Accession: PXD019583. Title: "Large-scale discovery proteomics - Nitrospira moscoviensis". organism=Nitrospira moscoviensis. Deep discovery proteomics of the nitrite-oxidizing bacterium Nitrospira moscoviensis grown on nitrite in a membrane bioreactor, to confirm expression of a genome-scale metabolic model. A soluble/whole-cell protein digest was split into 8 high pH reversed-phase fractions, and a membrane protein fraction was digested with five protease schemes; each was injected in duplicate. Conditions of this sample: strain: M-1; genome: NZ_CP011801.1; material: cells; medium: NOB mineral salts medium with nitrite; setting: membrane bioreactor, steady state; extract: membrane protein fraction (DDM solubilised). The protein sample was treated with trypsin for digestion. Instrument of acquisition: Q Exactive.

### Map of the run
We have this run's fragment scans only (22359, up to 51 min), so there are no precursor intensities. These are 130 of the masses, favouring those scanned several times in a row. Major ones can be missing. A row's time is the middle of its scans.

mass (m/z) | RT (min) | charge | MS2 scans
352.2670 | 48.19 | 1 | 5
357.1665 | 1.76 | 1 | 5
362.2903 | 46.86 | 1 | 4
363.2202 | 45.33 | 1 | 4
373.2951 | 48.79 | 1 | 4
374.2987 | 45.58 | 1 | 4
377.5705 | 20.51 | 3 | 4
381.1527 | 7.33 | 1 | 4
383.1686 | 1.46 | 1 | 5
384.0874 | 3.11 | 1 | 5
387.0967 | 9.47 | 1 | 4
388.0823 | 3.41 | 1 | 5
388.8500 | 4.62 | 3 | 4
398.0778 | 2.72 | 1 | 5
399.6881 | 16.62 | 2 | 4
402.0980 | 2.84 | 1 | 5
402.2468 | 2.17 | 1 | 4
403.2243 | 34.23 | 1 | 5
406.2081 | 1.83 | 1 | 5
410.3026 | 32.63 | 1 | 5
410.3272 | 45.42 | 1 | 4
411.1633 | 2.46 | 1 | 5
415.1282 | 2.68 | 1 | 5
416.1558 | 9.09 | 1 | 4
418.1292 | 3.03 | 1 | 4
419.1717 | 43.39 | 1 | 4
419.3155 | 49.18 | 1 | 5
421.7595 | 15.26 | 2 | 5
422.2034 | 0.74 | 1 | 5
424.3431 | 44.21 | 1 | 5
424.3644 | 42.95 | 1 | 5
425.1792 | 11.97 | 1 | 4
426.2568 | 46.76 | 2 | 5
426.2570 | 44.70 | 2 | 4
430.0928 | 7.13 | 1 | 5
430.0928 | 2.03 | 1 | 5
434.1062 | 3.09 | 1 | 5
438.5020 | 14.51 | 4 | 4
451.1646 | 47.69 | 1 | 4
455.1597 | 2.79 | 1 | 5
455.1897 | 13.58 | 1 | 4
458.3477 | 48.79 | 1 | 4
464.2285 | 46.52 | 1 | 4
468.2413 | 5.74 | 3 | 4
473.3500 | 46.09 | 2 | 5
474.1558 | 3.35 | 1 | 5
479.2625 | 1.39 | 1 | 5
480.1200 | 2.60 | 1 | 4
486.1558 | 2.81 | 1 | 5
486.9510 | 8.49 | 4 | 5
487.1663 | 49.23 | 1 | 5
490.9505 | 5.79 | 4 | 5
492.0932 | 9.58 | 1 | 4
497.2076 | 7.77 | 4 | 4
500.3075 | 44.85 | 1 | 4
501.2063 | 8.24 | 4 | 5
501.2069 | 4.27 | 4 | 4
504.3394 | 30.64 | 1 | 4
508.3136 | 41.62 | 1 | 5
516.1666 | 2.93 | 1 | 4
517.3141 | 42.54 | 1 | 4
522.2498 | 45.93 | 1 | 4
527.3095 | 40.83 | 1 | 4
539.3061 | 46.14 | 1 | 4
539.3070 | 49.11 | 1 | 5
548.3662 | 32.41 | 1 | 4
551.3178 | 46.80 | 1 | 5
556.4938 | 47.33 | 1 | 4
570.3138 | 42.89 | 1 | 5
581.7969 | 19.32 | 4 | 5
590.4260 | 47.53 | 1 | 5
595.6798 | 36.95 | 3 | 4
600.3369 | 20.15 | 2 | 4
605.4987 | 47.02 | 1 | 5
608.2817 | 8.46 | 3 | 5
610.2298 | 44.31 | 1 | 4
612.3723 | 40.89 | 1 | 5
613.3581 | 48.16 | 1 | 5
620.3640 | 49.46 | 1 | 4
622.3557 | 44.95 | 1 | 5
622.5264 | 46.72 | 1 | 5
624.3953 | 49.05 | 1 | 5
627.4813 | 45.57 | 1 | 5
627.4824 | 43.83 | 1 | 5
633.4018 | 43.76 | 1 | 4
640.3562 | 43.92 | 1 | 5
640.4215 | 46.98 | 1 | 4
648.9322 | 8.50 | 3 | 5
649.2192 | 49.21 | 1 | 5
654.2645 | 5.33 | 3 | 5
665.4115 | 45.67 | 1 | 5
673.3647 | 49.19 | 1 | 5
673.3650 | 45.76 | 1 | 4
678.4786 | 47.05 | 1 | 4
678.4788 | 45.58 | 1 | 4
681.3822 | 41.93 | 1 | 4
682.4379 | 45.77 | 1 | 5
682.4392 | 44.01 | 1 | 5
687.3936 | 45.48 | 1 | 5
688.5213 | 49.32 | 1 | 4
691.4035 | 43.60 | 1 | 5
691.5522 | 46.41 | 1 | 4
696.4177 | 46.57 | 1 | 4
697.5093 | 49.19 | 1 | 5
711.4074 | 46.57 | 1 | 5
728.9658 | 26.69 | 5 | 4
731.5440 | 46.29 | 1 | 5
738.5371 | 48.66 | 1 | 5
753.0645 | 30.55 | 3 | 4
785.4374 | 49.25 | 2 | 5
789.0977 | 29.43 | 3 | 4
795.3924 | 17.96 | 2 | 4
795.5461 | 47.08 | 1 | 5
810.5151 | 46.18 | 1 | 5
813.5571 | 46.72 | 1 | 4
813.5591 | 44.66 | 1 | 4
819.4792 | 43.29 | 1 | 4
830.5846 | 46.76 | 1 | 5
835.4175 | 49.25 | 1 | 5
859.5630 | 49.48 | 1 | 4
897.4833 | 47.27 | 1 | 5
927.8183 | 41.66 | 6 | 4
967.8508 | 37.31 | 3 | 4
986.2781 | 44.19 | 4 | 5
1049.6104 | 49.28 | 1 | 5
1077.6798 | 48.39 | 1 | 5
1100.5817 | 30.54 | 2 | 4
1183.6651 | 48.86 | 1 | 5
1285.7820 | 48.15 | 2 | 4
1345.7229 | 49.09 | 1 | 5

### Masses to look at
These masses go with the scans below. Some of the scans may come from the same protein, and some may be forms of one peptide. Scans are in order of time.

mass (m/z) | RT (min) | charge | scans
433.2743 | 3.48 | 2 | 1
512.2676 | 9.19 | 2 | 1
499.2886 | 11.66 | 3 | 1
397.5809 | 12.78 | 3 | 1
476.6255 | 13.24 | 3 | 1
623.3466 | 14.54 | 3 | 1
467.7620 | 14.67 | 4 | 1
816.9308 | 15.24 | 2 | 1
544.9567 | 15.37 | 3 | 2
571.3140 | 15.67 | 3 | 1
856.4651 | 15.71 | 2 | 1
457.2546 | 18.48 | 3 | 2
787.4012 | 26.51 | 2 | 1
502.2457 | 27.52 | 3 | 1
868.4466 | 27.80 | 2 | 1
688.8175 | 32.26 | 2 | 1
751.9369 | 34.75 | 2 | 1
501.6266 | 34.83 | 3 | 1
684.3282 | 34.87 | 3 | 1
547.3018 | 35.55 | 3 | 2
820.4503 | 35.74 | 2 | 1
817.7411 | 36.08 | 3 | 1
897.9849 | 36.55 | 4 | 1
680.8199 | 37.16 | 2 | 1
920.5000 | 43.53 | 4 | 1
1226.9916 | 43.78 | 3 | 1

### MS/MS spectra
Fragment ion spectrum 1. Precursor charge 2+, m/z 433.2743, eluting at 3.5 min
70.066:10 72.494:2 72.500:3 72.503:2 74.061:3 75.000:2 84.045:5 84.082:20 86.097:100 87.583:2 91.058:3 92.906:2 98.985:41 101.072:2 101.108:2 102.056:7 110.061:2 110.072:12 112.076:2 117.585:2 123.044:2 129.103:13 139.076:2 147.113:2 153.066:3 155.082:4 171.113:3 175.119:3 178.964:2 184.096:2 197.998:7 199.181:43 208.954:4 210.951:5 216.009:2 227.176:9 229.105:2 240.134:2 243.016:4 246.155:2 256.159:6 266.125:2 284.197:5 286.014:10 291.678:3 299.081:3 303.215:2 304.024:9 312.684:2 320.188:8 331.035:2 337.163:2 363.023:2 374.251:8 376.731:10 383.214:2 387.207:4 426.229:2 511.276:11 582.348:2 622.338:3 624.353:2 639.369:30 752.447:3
Interpretation: LLGAHARK
Confidence in the match: very high
Annotation: 84.082: imm K-NH3, 86.097: imm L/I, 101.108: imm K, 110.072: imm H, 129.103: y1-H2O, 147.113: y1, 171.113: int LG, 199.181: a2, 227.176: b2, 256.159: y4 2+, 266.125: int GAH, 284.197: b3, 291.678: y5 2+, 303.215: y2, 320.188: y6 2+, 337.163: int GAHA, 374.251: y3, 376.731: y7 2+, 582.348: y5, 622.338: y6-NH3, 639.369: y6, 752.447: y7

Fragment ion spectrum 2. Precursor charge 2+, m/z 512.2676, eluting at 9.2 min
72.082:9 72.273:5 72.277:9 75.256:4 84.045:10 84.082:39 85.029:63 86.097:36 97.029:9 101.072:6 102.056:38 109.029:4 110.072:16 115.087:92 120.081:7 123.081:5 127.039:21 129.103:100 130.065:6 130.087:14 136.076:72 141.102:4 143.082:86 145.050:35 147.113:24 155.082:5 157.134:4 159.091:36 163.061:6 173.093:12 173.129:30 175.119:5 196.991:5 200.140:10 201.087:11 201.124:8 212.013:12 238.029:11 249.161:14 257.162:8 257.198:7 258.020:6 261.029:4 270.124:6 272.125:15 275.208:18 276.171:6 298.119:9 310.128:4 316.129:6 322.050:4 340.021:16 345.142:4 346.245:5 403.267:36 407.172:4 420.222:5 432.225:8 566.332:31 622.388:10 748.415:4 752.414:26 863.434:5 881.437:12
Interpretation: AAEWYGAKK
Confidence in the match: very high
Annotation: 84.045: imm E-H2O, 84.082: imm K-NH3, 102.056: imm E, 115.087: a2, 129.103: y1-H2O, 130.087: y1-NH3, 136.076: imm Y, 143.082: b2, 147.113: y1, 159.091: imm W, 173.093: int AE-CO, 200.140: int AK, 201.087: int AE, 257.162: int GAK, 257.198: y2-H2O, 272.125: b3, 275.208: y2, 298.119: int EW-H2O, 316.129: int EW, 346.245: y3, 403.267: y4, 407.172: int WYG, 420.222: int YGAK, 432.225: y7-H2O 2+, 566.332: y5, 752.414: y6, 863.434: y7-H2O

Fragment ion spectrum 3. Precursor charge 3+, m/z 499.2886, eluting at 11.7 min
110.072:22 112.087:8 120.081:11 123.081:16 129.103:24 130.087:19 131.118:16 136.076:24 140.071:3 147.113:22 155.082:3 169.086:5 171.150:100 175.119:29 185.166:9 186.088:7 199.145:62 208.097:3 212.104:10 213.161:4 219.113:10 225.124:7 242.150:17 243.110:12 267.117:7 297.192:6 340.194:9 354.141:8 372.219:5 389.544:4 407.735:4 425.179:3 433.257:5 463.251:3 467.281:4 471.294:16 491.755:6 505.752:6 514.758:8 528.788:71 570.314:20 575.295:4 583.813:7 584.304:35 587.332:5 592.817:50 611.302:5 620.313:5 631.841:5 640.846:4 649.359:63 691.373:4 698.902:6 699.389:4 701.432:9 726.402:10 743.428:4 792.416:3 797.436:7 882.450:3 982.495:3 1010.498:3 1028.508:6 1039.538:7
Interpretation: VVIQGGQAGVNAARR
Confidence in the match: very high
Annotation: 112.087: imm R-NH3, 171.150: a2, 175.119: y1, 185.166: int VI-CO, 186.088: int QG, 199.145: b2, 213.161: int VI, 242.150: int IQ, 243.110: int QGG, 372.219: y7 2+, 407.735: y8 2+, 463.251: y9-NH3 2+, 528.788: y11 2+, 570.314: y5-NH3, 584.304: y12-NH3 2+, 587.332: y5, 592.817: y12 2+, 640.846: y13-NH3 2+, 649.359: y13 2+, 726.402: y7-NH3, 743.428: y7, 797.436: y8-NH3, 1039.538: y11-NH3

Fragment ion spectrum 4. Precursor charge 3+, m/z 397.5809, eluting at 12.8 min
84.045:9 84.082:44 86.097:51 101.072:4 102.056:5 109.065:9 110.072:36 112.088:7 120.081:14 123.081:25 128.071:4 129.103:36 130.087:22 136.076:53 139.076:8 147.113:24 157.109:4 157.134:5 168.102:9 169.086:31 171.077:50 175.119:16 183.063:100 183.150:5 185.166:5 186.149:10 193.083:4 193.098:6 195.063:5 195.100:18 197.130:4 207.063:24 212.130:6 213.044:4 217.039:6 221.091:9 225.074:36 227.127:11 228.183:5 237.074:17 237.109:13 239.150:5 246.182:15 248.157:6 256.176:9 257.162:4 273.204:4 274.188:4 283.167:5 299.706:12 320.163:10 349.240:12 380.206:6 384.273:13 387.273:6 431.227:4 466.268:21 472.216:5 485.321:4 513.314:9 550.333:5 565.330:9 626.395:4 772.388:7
Interpretation: RVKELVGYVK
Confidence in the match: very high
Annotation: 84.045: imm E-H2O, 84.082: imm K-NH3, 86.097: imm L/I, 102.056: imm E, 112.088: imm R-NH3, 120.081: b2-NH3 2+, 129.103: y1-H2O, 130.087: y1-NH3, 136.076: imm Y, 147.113: y1, 228.183: a2, 239.150: b2-NH3, 246.182: y2, 248.157: b4-H2O 2+, 256.176: b2, 257.162: b4 2+, 283.167: y5 2+, 320.163: int VGY, 384.273: b3, 466.268: y4, 485.321: a4, 513.314: b4, 565.330: y5, 626.395: b5

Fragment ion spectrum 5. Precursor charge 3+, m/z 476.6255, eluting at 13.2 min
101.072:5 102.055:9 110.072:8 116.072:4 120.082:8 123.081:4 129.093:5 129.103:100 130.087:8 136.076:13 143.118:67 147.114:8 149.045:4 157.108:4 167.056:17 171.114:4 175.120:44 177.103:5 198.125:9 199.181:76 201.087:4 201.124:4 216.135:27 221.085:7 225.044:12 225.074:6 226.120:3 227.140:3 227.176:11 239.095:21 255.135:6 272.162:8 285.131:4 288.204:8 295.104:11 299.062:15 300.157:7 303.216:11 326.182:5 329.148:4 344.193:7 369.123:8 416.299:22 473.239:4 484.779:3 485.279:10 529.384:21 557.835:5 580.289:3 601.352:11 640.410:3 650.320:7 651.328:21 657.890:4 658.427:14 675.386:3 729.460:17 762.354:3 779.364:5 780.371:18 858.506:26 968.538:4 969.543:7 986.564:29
Interpretation: LISKQEAEIIKR
Confidence in the match: very high
Annotation: 101.072: imm Q, 102.055: imm E, 157.108: y1-H2O, 175.120: y1, 199.181: a2, 227.176: b2, 303.216: y2, 326.182: int SKQ-H2O, 329.148: int QEA, 344.193: int SKQ, 416.299: y3, 473.239: int SKQE, 484.779: y8-H2O 2+, 485.279: y8-NH3 2+, 529.384: y4, 557.835: y9 2+, 601.352: y10 2+, 640.410: y5-H2O, 657.890: y11 2+, 658.427: y5, 729.460: y6, 858.506: y7, 969.543: y8-NH3, 986.564: y8

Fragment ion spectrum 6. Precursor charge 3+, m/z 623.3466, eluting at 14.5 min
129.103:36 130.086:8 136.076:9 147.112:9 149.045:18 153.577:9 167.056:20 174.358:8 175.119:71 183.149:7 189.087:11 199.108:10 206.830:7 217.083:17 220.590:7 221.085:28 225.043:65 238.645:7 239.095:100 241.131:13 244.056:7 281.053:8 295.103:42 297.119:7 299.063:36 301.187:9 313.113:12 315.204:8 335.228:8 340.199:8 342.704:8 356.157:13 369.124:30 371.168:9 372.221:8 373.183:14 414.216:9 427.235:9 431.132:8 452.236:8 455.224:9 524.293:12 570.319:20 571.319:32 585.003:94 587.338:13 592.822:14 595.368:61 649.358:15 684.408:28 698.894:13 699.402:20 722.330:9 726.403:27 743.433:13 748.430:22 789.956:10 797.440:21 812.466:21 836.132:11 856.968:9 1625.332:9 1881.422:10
Relative to scan 3, this peptide measures about 372.17 Da heavier. The peaks in common include that scan's y1, y5, y7, y7 2+, y12 2+ and y13 2+. Shifted by that mass: scan 3's b2 to 571.319 (b5 here).
Interpretation: DTRVVIQGGQAGVNAARR
Confidence in the match: very high
Annotation: 175.119: y1, 189.087: a2, 217.083: b2, 342.704: b6 2+, 356.157: b3-NH3, 371.168: int QGGQ, 372.221: y7 2+, 373.183: b3, 455.224: b4-NH3, 570.319: y5-NH3, 571.319: b5, 585.003: y17 3+, 587.338: y5, 592.822: y12 2+, 649.358: y13 2+, 684.408: b6, 698.894: y14 2+, 699.402: y14 2+ iso1, 726.403: y7-NH3, 743.433: y7, 748.430: y15 2+, 797.440: y8-NH3, 812.466: b7

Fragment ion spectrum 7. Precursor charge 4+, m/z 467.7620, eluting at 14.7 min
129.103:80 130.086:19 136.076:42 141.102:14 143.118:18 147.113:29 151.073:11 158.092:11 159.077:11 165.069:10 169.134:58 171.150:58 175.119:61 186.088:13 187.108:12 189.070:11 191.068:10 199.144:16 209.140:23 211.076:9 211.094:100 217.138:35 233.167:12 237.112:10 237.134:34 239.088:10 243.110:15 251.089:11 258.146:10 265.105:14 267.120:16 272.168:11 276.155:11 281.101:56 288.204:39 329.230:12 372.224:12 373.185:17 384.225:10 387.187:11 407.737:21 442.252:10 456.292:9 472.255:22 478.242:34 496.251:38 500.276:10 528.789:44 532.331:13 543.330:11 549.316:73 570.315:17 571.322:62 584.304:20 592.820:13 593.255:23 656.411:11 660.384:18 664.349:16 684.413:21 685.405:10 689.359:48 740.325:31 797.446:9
The same neutral mass as scan 6, at another charge and at about the same time. Shared peaks include scan 6's b3, b5, b6, y1, y7 2+ and y12 2+.
Interpretation: DTRVVIQGGQAGVNAARR
Confidence in the match: very high
Annotation: 158.092: y1-NH3, 175.119: y1, 243.110: int QGG, 372.224: y7 2+, 373.185: b3, 407.737: y8 2+, 456.292: int TRVV, 472.255: b4, 500.276: y10 2+, 528.789: y11 2+, 543.330: a5, 570.315: y5-NH3, 571.322: b5, 584.304: y12-NH3 2+, 592.820: y12 2+, 656.411: a6, 684.413: b6, 689.359: b14-H2O 2+, 797.446: y8-NH3

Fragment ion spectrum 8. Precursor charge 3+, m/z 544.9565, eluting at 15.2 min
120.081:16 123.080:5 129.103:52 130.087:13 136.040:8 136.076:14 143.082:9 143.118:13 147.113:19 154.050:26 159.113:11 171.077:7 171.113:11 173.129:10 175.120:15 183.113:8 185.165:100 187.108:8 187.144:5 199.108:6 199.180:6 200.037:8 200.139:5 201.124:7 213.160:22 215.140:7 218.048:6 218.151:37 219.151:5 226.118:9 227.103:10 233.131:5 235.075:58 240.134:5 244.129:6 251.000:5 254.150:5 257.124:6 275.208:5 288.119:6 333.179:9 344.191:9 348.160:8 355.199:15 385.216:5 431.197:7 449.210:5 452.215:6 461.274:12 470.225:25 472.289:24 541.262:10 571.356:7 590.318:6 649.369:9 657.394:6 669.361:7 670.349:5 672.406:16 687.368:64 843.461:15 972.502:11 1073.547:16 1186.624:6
Interpretation: LVSM(+15.99)ITEGVPEKDAK
Confidence in the match: very high
Annotation: 129.103: y1-H2O, 130.087: y1-NH3, 147.113: y1, 159.113: int VS-CO, 185.165: a2, 187.108: int VS, 187.144: int IT-CO, 199.108: int PE-CO, 200.139: y2-H2O, 201.124: y2-NH3, 213.160: b2, 215.140: int IT, 218.151: y2, 227.103: int PE, 235.075: int SM(+15.99), 244.129: int KD, 254.150: int GVP, 288.119: int TEG, 333.179: y3, 344.191: y6 2+, 348.160: int SM(+15.99)I, 355.199: int PEK, 449.210: int SM(+15.99)IT, 461.274: y4, 470.225: int PEKD, 541.262: int PEKDA, 590.318: y5, 669.361: y6-H2O, 670.349: y6-NH3, 687.368: y6, 843.461: y8, 972.502: y9, 1073.547: y10, 1186.624: y11

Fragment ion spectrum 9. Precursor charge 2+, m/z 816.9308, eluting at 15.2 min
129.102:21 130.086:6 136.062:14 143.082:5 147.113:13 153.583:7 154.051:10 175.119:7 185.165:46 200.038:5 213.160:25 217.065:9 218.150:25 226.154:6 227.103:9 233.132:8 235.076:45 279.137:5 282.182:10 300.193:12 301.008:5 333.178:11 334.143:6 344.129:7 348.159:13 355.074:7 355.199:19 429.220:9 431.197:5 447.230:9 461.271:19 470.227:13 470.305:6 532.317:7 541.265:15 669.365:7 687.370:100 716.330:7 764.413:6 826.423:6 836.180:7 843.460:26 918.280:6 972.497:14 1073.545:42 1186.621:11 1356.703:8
Same neutral mass as scan 8, at another charge and at about the same time. Shared peaks include that scan's y2, y3, y4, y6, y8, y9, y10 and y11.
Interpretation: LVSM(+15.99)ITEGVPEKDAK
Confidence in the match: very high
Annotation: 129.102: y1-H2O, 130.086: y1-NH3, 147.113: y1, 185.165: a2, 213.160: b2, 217.065: int SM(+15.99)-H2O, 218.150: y2, 227.103: int PE, 235.076: int SM(+15.99), 282.182: b3-H2O, 300.193: b3, 333.178: y3, 334.143: int VSM(+15.99), 348.159: int SM(+15.99)I, 355.199: int PEK, 429.220: b4-H2O, 447.230: b4, 461.271: y4, 470.227: int PEKD, 541.265: int PEKDA, 669.365: y6-H2O, 687.370: y6, 826.423: y8-NH3, 843.460: y8, 972.497: y9, 1073.545: y10, 1186.621: y11, 1356.703: y13-CH4SO

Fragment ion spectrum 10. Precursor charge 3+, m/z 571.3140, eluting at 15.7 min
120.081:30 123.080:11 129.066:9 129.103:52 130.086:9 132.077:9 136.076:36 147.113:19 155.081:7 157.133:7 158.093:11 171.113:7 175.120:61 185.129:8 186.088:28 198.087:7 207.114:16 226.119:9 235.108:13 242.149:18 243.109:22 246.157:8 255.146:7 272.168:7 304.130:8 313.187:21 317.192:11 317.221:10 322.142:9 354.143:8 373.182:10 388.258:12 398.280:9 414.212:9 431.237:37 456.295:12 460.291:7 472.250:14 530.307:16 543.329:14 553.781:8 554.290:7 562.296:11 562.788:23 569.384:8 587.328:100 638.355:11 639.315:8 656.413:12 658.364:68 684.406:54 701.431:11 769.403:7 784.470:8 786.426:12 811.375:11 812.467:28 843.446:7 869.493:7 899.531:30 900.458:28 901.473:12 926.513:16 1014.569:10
Compared with scan 6, this peptide measures about 156.10 Da lighter. Shared peaks include scan 6's b3, b6, b7 and y1. Shifted by that mass: that scan's y5 to 431.237 (y4 here), y7 to 587.328 (y6 here).
Interpretation: DTRVVIQGGQAGVNAAR
Confidence in the match: very high
Annotation: 129.066: int AG, 158.093: y1-NH3, 175.120: y1, 186.088: int QG, 242.149: int IQ, 243.109: int QGG, 246.157: y2, 317.192: y3, 373.182: b3, 414.212: y4-NH3, 431.237: y4, 456.295: int TRVV, 472.250: b4, 530.307: y5, 554.290: b5-NH3, 587.328: y6, 656.413: a6, 658.364: y7, 684.406: b6, 769.403: b16 2+, 784.470: a7, 786.426: y8, 812.467: b7, 843.446: y9, 869.493: b8, 900.458: y10, 926.513: b9

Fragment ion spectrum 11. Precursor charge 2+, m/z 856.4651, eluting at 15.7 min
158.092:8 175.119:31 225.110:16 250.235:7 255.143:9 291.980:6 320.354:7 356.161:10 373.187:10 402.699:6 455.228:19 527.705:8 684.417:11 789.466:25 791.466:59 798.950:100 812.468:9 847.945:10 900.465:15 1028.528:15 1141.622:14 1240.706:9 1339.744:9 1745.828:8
Same neutral mass as scan 10, at another charge and at about the same time. The peaks in common include that scan's b3, b6, b7, y1 and y10.
Interpretation: DTRVVIQGGQAGVNAAR
Confidence in the match: high
Annotation: 158.092: y1-NH3, 175.119: y1, 356.161: b3-NH3, 373.187: b3, 455.228: b4-NH3, 684.417: b6, 798.950: y16 2+, 812.468: b7, 847.945: precursor-NH3 2+, 900.465: y10, 1028.528: y11, 1141.622: y12, 1339.744: y14

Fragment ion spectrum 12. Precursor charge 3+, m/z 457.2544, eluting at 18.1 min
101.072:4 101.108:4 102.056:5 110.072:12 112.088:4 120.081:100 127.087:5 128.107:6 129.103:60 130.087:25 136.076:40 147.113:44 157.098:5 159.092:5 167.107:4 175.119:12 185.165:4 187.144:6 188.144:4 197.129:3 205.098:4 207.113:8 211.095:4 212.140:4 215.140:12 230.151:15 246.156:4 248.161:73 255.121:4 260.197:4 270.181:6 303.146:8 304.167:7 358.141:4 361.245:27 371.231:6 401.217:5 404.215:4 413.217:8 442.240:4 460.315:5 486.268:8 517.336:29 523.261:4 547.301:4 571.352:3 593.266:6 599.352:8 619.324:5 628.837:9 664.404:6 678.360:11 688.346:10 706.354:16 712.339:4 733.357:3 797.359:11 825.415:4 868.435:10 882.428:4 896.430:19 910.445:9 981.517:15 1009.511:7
Interpretation: LYREGSFGVITK
Confidence in the match: very high
Annotation: 101.108: imm K, 102.056: imm E, 112.088: imm R-NH3, 120.081: imm F, 129.103: y1-H2O, 130.087: y1-NH3, 136.076: imm Y, 147.113: y1, 157.098: int GV, 187.144: int IT-CO, 197.129: int IT-H2O, 205.098: int FG, 215.140: int IT, 230.151: y2-H2O, 248.161: y2, 270.181: int GVI, 304.167: int FGV, 361.245: y3, 371.231: int GVIT, 460.315: y4, 517.336: y5, 547.301: y10 2+, 619.324: b5, 628.837: y11 2+, 664.404: y6, 678.360: a6, 688.346: b6-H2O, 706.354: b6, 910.445: b8, 981.517: a9, 1009.511: b9

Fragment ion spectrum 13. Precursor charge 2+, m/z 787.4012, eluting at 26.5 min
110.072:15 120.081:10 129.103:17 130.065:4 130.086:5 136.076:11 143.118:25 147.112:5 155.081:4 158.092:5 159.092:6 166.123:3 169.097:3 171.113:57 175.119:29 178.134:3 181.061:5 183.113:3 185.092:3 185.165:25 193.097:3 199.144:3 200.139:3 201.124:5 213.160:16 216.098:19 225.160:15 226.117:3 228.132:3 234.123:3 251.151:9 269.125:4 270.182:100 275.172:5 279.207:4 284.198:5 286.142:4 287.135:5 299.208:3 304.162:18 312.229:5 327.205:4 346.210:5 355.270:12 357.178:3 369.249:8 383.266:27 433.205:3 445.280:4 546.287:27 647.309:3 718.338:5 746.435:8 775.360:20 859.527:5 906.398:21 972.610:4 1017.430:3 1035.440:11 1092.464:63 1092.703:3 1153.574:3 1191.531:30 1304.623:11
Interpretation: AVVIVGEMGGDLEER
Confidence in the match: very high
Annotation: 143.118: a2, 158.092: y1-NH3, 171.113: b2, 175.119: y1, 185.165: int VI-CO, 199.144: int VV, 213.160: int VI, 270.182: b3, 286.142: int VGE, 287.135: y2-NH3, 304.162: y2, 312.229: int VVI, 355.270: a4, 369.249: int VIVG, 383.266: b4, 433.205: y3, 546.287: y4, 718.338: y6, 775.360: y7, 906.398: y8, 1017.430: y9-H2O, 1035.440: y9, 1092.464: y10, 1191.531: y11, 1304.623: y12
Likely co-fragmented peptide: SQAGSTALISLTVAGAK (2+, m/z 787.94): 147.112: y1, 216.098: b2, 275.172: y3, 346.210: y4, 445.280: y5, 859.527: y9, 972.610: y10

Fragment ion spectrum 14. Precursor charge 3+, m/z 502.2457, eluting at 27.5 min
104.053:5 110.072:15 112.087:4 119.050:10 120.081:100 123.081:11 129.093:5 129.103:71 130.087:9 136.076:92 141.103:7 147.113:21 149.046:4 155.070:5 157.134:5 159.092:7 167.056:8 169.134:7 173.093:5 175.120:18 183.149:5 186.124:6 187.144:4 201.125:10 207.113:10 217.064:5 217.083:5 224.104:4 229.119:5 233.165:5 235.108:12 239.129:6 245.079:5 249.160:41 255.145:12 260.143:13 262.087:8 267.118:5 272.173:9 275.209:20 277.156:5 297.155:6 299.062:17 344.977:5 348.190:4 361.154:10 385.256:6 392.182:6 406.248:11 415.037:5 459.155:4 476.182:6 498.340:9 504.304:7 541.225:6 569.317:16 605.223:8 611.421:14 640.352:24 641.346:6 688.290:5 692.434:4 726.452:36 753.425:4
Interpretation: M(+15.99)NVDEFLAYMKK
Confidence in the match: very high
Annotation: 104.053: imm M, 120.081: imm F, 129.103: y1-H2O, 130.087: y1-NH3, 136.076: imm Y, 147.113: y1, 207.113: int AY-CO, 217.083: int DE-CO, 235.108: int AY, 245.079: int DE, 260.143: int MK, 262.087: b2, 275.209: y2, 297.155: b3-CH4SO, 348.190: int LAY, 361.154: b3, 406.248: y3, 459.155: b4-NH3, 476.182: b4, 541.225: b5-CH4SO, 569.317: y4, 605.223: b5, 640.352: y5, 753.425: y6

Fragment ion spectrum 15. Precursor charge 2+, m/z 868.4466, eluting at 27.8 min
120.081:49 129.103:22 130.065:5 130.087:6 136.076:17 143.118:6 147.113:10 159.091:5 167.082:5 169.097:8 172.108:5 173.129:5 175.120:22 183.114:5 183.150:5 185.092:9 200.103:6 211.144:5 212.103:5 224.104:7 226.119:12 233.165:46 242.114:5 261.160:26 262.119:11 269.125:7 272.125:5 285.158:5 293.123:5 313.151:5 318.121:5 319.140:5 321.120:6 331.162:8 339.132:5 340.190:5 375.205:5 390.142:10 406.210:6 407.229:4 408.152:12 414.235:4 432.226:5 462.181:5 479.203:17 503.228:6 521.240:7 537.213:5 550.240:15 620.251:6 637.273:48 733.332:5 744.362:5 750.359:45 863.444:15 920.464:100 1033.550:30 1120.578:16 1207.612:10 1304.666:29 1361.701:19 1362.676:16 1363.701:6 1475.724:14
Interpretation: IFNGPSSIGIISAGSC(+57.02)R
Confidence in the match: very high
Annotation: 120.081: imm F, 167.082: int PS-H2O, 175.120: y1, 185.092: int PS, 224.104: int GPS-H2O, 233.165: a2, 242.114: int GPS, 261.160: b2, 262.119: int FN, 269.125: int NGP, 272.125: int PSS, 318.121: y2-NH3, 319.140: int FNG, 375.205: b3, 432.226: b4, 462.181: y4-NH3, 479.203: y4, 550.240: y5, 620.251: y6-NH3, 637.273: y6, 733.332: y7-NH3, 750.359: y7, 863.444: y8, 920.464: y9, 1033.550: y10, 1120.578: y11, 1207.612: y12, 1304.666: y13, 1361.701: y14, 1475.724: y15

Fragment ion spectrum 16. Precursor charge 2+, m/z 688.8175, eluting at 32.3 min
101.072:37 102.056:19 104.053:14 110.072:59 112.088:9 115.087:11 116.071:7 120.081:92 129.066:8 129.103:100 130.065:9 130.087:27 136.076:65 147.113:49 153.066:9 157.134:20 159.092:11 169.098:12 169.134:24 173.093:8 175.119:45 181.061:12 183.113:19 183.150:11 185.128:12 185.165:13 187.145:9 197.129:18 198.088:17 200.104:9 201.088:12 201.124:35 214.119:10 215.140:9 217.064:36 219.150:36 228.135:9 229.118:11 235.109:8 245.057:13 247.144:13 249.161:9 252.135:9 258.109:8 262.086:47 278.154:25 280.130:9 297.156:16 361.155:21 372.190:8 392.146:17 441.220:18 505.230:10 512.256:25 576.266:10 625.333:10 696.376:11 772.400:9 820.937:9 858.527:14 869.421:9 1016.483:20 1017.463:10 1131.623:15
Relative to scan 14, this peptide measures about 128.09 Da lighter. The peaks in common include scan 14's b2, b3 and y1. Shifted by that mass: that scan's y3 to 278.154 (y2 here), y4 to 441.220 (y3 here), y5 to 512.256 (y4 here), y6 to 625.333 (y5 here).
Interpretation: M(+15.99)NVDEFLAYMK
Confidence in the match: very high
Annotation: 102.056: imm E, 104.053: imm M, 120.081: imm F, 129.103: y1-H2O, 130.087: y1-NH3, 136.076: imm Y, 147.113: y1, 198.088: b2-CH4SO, 245.057: b2-NH3, 262.086: b2, 278.154: y2, 297.156: b3-CH4SO, 361.155: b3, 392.146: int DEF, 441.220: y3, 505.230: int DEFL, 512.256: y4, 625.333: y5, 772.400: y6, 1016.483: y8

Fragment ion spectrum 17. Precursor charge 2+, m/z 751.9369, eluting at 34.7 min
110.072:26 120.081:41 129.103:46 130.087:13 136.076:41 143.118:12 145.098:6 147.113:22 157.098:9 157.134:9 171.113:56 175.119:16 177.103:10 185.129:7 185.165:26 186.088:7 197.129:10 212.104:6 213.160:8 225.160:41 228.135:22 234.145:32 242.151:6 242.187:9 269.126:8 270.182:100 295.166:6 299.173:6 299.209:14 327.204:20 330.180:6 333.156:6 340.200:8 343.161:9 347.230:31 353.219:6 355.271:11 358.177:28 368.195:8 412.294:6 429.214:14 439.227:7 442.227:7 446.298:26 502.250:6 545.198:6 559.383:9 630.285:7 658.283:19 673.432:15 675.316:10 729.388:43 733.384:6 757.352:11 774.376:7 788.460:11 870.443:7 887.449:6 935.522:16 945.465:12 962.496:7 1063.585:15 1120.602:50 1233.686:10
Interpretation: LGVIGGAFDNLVLSK
Confidence in the match: very high
Annotation: 120.081: imm F, 129.103: y1-H2O, 130.087: y1-NH3, 143.118: a2, 147.113: y1, 157.098: int GV, 171.113: b2, 185.165: int VI-CO, 186.088: int GGA, 213.160: int VI, 228.135: int NL, 234.145: y2, 242.187: a3, 270.182: b3, 299.173: int IGGA, 327.204: int NLV, 333.156: int GGAF, 343.161: int DNL, 347.230: y3, 442.227: int DNLV, 446.298: y4, 559.383: y5, 673.432: y6, 788.460: y7, 935.522: y8, 1063.585: y10, 1120.602: y11, 1233.686: y12

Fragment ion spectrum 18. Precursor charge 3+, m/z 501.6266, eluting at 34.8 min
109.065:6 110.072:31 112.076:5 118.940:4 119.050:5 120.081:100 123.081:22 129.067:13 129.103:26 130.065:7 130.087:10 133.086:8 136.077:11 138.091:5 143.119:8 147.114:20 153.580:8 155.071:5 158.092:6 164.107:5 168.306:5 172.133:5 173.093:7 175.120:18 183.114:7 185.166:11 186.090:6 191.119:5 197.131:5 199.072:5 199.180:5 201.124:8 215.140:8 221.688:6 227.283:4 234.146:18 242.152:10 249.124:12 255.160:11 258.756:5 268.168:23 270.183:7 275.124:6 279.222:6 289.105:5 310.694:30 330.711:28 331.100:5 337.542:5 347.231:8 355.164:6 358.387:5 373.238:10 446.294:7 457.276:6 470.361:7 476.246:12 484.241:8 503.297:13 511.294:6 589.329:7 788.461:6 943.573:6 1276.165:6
Same neutral mass as scan 17, in a different charge state and at about the same time. The peaks in common include scan 17's b3, y1, y2, y3 and y7.
Interpretation: LGVIGGAFDNLVLSK
Confidence in the match: high
Annotation: 109.065: y2-NH3 2+, 120.081: imm F, 129.103: y1-H2O, 130.087: y1-NH3, 143.119: a2, 147.114: y1, 186.090: int GGA, 215.140: y4-NH3 2+, 234.146: y2, 270.183: b3, 347.231: y3, 788.461: y7

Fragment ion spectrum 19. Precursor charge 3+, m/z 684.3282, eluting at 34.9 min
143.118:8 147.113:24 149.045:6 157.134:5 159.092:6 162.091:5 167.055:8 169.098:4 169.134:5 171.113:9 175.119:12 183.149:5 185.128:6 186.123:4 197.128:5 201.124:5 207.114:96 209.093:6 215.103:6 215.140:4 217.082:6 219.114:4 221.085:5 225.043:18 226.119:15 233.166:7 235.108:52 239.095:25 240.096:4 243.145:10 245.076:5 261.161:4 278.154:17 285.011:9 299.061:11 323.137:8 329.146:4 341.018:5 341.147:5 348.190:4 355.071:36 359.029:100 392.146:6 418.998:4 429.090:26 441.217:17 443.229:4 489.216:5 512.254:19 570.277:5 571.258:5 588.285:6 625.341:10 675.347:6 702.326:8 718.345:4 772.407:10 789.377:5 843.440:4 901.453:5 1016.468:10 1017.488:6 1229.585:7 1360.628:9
Compared with scan 16, the neutral mass is about 674.34 Da heavier. The peaks in common include that scan's y1, y2, y3, y4, y5, y6 and y8.
Interpretation: YAVDNKMNVDEFLAYMK
Confidence in the match: very high
Annotation: 147.113: y1, 207.114: a2, 235.108: b2, 278.154: y2, 329.146: int VDN, 348.190: int LAY, 392.146: int DEF, 441.217: y3, 489.216: int DNKM, 512.254: y4, 625.341: y5, 772.407: y6, 901.453: y7, 1016.468: y8, 1017.488: b9-H2O, 1229.585: y10, 1360.628: y11

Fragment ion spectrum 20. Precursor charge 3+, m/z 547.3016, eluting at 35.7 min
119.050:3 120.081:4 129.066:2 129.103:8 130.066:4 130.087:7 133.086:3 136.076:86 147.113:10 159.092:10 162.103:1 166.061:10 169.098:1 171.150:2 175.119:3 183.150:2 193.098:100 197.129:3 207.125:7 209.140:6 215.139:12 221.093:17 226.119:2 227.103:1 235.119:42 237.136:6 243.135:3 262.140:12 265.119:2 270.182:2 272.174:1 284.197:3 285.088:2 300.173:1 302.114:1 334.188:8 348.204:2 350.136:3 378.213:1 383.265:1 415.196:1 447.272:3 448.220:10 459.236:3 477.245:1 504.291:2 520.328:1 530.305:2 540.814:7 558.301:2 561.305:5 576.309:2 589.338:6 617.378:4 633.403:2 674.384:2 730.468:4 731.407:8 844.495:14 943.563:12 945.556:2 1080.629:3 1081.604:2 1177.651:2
Interpretation: GYEIPHVIGLLWDK
Confidence in the match: very high
Annotation: 129.103: y1-H2O, 130.087: y1-NH3, 136.076: imm Y, 147.113: y1, 159.092: imm W, 193.098: a2, 207.125: int PH-CO, 209.140: int HV-CO, 215.139: int EI-CO, 221.093: b2, 235.119: int PH, 237.136: int HV, 243.135: int EI, 262.140: y2, 270.182: int VIG, 284.197: int IGL, 300.173: int LW, 302.114: int WD, 334.188: int PHV, 348.204: int IPH, 350.136: b3, 383.265: int VIGL, 415.196: int LWD, 447.272: int IPHV, 448.220: y3, 477.245: int EIPH, 504.291: int PHVIG, 540.814: y9 2+, 561.305: y4, 589.338: y10 2+, 617.378: int PHVIGL, 674.384: y5, 731.407: y6, 844.495: y7, 943.563: y8, 1080.629: y9

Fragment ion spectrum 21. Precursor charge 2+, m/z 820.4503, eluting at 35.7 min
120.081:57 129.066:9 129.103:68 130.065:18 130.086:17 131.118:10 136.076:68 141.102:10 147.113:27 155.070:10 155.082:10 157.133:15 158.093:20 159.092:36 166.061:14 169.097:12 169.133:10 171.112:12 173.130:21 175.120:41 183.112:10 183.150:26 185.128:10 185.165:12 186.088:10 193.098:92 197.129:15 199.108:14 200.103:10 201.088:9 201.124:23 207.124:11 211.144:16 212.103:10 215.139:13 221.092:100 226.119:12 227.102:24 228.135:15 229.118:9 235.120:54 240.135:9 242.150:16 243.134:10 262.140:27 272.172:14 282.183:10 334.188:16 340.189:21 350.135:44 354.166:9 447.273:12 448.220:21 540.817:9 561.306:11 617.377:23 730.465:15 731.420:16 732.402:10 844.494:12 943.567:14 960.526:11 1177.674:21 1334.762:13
The same neutral mass as scan 20, at another charge and at about the same time. The peaks in common include that scan's b3, y1, y2, y3, y4, y7, y8 and y9 2+.
Interpretation: GYEIPHVIGLLWDK
Confidence in the match: very high
Annotation: 129.103: y1-H2O, 130.086: y1-NH3, 136.076: imm Y, 147.113: y1, 159.092: imm W, 193.098: a2, 221.092: b2, 262.140: y2, 334.188: int PHV, 340.189: int EIP, 350.135: b3, 447.273: int IPHV, 448.220: y3, 540.817: y9 2+, 561.306: y4, 617.377: int PHVIGL, 844.494: y7, 943.567: y8, 1177.674: y10

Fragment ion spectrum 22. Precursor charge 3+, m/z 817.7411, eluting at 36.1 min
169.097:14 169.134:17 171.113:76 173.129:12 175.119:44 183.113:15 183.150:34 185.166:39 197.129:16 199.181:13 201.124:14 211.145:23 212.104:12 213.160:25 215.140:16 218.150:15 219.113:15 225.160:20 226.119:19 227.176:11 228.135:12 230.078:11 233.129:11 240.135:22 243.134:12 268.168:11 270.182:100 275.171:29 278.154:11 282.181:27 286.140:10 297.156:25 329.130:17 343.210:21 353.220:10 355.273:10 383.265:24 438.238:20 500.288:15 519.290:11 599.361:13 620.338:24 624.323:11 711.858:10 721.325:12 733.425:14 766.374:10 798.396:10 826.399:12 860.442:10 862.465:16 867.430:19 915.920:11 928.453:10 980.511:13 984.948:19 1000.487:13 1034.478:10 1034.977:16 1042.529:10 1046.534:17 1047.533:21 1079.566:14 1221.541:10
Interpretation: AVVIVGEMGGDLEERAAEWYGAK via the M+1 peak
Confidence in the match: high
Annotation: 171.113: b2, 201.124: y2-NH3, 218.150: y2, 230.078: int GGD, 270.182: b3, 275.171: y3, 286.140: int VGE, 355.273: a4, 383.265: b4, 438.238: y4, 624.323: y5, 711.858: y12 2+, 826.399: y15 2+, 984.948: y18 2+, 1034.478: y19 2+, 1034.977: y19 2+ iso1

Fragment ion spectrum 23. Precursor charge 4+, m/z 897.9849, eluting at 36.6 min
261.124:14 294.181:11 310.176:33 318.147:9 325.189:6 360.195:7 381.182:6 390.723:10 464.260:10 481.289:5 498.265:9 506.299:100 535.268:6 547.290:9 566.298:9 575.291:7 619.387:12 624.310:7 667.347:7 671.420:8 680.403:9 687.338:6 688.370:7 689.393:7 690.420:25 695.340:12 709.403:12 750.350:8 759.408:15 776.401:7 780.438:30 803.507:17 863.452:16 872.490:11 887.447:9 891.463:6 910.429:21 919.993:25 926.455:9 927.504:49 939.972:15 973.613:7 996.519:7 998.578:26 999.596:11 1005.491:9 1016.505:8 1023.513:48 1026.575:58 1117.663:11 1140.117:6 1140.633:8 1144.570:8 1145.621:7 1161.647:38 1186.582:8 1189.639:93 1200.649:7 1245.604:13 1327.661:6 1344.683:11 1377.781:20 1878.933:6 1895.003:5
Interpretation: RPLNVEAFVYPPDAGKTNEIPYGSGLIAIPVYK
Confidence in the match: high
Annotation: 261.124: int YP, 310.176: y2, 318.147: int PYG, 325.189: int PLN, 360.195: int VYP, 390.723: b7 2+, 464.260: b8 2+, 481.289: b4, 506.299: y4, 566.298: int PPDAGK, 619.387: y5, 689.393: y13 2+, 690.420: y6, 709.403: b6, 776.401: b14-H2O 2+, 780.438: b7, 803.507: y7, 927.504: b8, 973.613: y9, 998.578: a9, 1026.575: b9, 1117.663: y11, 1161.647: a10, 1189.639: b10, 1200.649: y23 2+, 1377.781: y13

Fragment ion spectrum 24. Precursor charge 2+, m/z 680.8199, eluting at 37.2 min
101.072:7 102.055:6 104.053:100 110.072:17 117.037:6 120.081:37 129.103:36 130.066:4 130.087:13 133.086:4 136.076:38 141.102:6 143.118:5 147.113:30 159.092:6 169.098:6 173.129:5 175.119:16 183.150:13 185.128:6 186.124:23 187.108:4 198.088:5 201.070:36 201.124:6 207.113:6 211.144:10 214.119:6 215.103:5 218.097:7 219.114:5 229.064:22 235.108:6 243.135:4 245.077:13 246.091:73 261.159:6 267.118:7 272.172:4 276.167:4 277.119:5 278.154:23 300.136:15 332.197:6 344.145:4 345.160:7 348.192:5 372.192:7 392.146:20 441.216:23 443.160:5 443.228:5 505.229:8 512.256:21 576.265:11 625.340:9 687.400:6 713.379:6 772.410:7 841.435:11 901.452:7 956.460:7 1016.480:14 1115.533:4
Against scan 16, the neutral mass is about 16.00 Da lighter. Recurring here: that scan's y1, y2, y3, y4, y5, y6 and y8. Moved by the same mass: that scan's b2 to 246.091, b3 to 345.160.
Interpretation: MNVDEFLAYMK
Confidence in the match: very high
Annotation: 102.055: imm E, 104.053: imm M, 120.081: imm F, 129.103: y1-H2O, 130.087: y1-NH3, 136.076: imm Y, 147.113: y1, 185.128: int LA, 186.124: int NV-CO, 187.108: int VD-CO, 207.113: int AY-CO, 214.119: int NV, 215.103: int VD, 218.097: a2, 229.064: b2-NH3, 235.108: int AY, 245.077: int DE, 246.091: b2, 261.159: int FL, 277.119: int EF, 278.154: y2, 332.197: int FLA, 344.145: int VDE, 345.160: b3, 348.192: int LAY, 392.146: int DEF, 441.216: y3, 443.160: b4-NH3, 505.229: int DEFL, 512.256: y4, 625.340: y5, 772.410: y6, 901.452: y7, 1016.480: y8

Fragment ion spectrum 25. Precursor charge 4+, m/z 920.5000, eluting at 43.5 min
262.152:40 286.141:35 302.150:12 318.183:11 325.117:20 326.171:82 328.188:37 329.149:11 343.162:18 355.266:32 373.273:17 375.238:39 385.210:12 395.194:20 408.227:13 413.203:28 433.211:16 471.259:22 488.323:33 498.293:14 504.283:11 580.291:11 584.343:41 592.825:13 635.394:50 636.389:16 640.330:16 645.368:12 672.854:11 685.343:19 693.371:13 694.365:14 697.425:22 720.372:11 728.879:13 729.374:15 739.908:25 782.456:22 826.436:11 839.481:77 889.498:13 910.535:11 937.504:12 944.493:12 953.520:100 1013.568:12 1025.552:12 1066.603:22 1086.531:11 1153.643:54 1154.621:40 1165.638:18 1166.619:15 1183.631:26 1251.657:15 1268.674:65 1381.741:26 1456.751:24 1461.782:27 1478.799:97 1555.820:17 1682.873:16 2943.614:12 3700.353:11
Interpretation: KDNLILNVDGTMAAVLVDLGFPIDSLNGFFILSR via the M+1 peak
Confidence in the match: very high
Annotation: 262.152: y2, 286.141: int DLG, 302.150: int GFP, 318.183: int LGF, 326.171: int PID, 328.188: int LVD, 329.149: int NVD, 343.162: int DNL, 375.238: y3, 385.210: int VDLG, 408.227: int FFI, 413.203: int PIDS, 433.211: int DLGF, 471.259: b4, 488.323: y4, 504.283: b9-H2O 2+, 584.343: b5, 635.394: y5, 640.330: int PIDSLN, 693.371: b13 2+, 697.425: b6, 720.372: b14-NH3 2+, 728.879: b14 2+, 729.374: b14 2+ iso1, 739.908: y13 2+, 782.456: y6, 826.436: b16-NH3 2+, 839.481: y7, 889.498: y16-H2O 2+, 910.535: b8, 953.520: y8, 1025.552: b9, 1066.603: y9, 1153.643: y10, 1165.638: b11-H2O, 1166.619: b11-NH3, 1183.631: b11, 1251.657: y11-NH3, 1268.674: y11, 1381.741: y12, 1456.751: b14, 1461.782: y13-NH3, 1478.799: y13, 1555.820: b15, 1682.873: y15

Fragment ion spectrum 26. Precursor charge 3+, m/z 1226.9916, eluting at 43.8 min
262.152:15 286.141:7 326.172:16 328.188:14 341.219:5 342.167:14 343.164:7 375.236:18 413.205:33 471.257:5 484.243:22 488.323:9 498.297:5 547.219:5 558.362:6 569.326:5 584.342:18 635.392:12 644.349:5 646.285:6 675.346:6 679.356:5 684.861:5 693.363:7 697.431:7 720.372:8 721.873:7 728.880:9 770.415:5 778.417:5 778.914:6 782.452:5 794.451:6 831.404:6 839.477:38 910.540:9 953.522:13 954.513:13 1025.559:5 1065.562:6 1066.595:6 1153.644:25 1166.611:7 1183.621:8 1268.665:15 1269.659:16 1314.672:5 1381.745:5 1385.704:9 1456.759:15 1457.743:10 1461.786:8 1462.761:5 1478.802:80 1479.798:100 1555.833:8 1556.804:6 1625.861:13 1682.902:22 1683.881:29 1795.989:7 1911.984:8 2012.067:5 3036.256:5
Interpretation: KDNLILNVDGTMAAVLVDLGFPIDSLNGFFILSR via the M+1 peak
Confidence in the match: very high
Annotation: 262.152: y2, 286.141: int DLG, 326.172: int PID, 328.188: int LVD, 341.219: int NLI, 343.164: int DNL, 375.236: y3, 413.205: int PIDS, 471.257: b4, 488.323: y4, 584.342: b5, 635.392: y5, 693.363: b13 2+, 697.431: b6, 720.372: b14-NH3 2+, 728.880: b14 2+, 778.417: b15 2+, 778.914: b15 2+ iso1, 782.452: y6, 794.451: b7-NH3, 839.477: y7, 910.540: b8, 953.522: y8, 1025.559: b9, 1065.562: b10-NH3, 1066.595: y9, 1153.644: y10, 1166.611: b11-NH3, 1183.621: b11, 1268.665: y11, 1269.659: y11 iso1, 1314.672: b12, 1381.745: y12, 1385.704: b13, 1456.759: b14, 1461.786: y13-NH3, 1478.802: y13, 1479.798: y13 iso1, 1555.833: b15, 1625.861: y14, 1682.902: y15, 1795.989: y16

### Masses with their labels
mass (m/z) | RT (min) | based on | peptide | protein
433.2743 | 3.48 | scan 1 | LLGAHARK | aclA
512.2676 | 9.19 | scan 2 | AAEWYGAKK | aclA
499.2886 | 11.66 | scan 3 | VVIQGGQAGVNAARR | aclA
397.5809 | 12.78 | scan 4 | RVKELVGYVK | aclA
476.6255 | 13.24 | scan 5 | LISKQEAEIIKR | aclA
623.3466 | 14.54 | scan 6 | DTRVVIQGGQAGVNAARR | aclA
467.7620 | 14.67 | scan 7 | DTRVVIQGGQAGVNAARR | aclA
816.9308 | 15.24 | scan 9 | LVSM(+15.99)ITEGVPEKDAK | aclA
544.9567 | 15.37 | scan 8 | LVSM(+15.99)ITEGVPEKDAK | aclA
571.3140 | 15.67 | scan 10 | DTRVVIQGGQAGVNAAR | aclA
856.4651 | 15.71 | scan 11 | DTRVVIQGGQAGVNAAR | aclA
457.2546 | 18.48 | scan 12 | LYREGSFGVITK | aclA
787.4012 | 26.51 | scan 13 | AVVIVGEMGGDLEER | aclA
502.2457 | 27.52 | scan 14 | M(+15.99)NVDEFLAYMKK | aclA
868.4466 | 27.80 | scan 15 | IFNGPSSIGIISAGSC(+57.02)R | aclA
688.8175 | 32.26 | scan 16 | M(+15.99)NVDEFLAYMK | aclA
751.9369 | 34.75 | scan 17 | LGVIGGAFDNLVLSK | aclA
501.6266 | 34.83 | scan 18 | LGVIGGAFDNLVLSK | aclA
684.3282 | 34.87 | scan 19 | YAVDNKMNVDEFLAYMK | aclA
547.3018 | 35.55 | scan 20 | GYEIPHVIGLLWDK | aclA
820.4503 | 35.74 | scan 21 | GYEIPHVIGLLWDK | aclA
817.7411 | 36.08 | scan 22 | AVVIVGEMGGDLEERAAEWYGAK via the M+1 peak | aclA
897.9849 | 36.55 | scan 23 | RPLNVEAFVYPPDAGKTNEIPYGSGLIAIPVYK | aclA
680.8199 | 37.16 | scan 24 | MNVDEFLAYMK | aclA
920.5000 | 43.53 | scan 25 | KDNLILNVDGTMAAVLVDLGFPIDSLNGFFILSR via the M+1 peak | aclA
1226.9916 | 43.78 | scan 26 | KDNLILNVDGTMAAVLVDLGFPIDSLNGFFILSR via the M+1 peak | aclA

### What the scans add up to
- Scans 1, 2, 3, 4, 5, 6, 7, 8, 9, 10, 11, 12, 13, 14, 15, 16, 17, 18, 19, 20, 21, 22, 23, 24, 25 and 26: 19 peptides of ATP citrate lyase, alpha subunit (aclA, A0A0K2G940). These scans cover residues 8-25, 35-67, 106-128, 132-175, 225-248, 381-394, 396-407, 463-480, 501-510 and 533-566 of its 606 residues.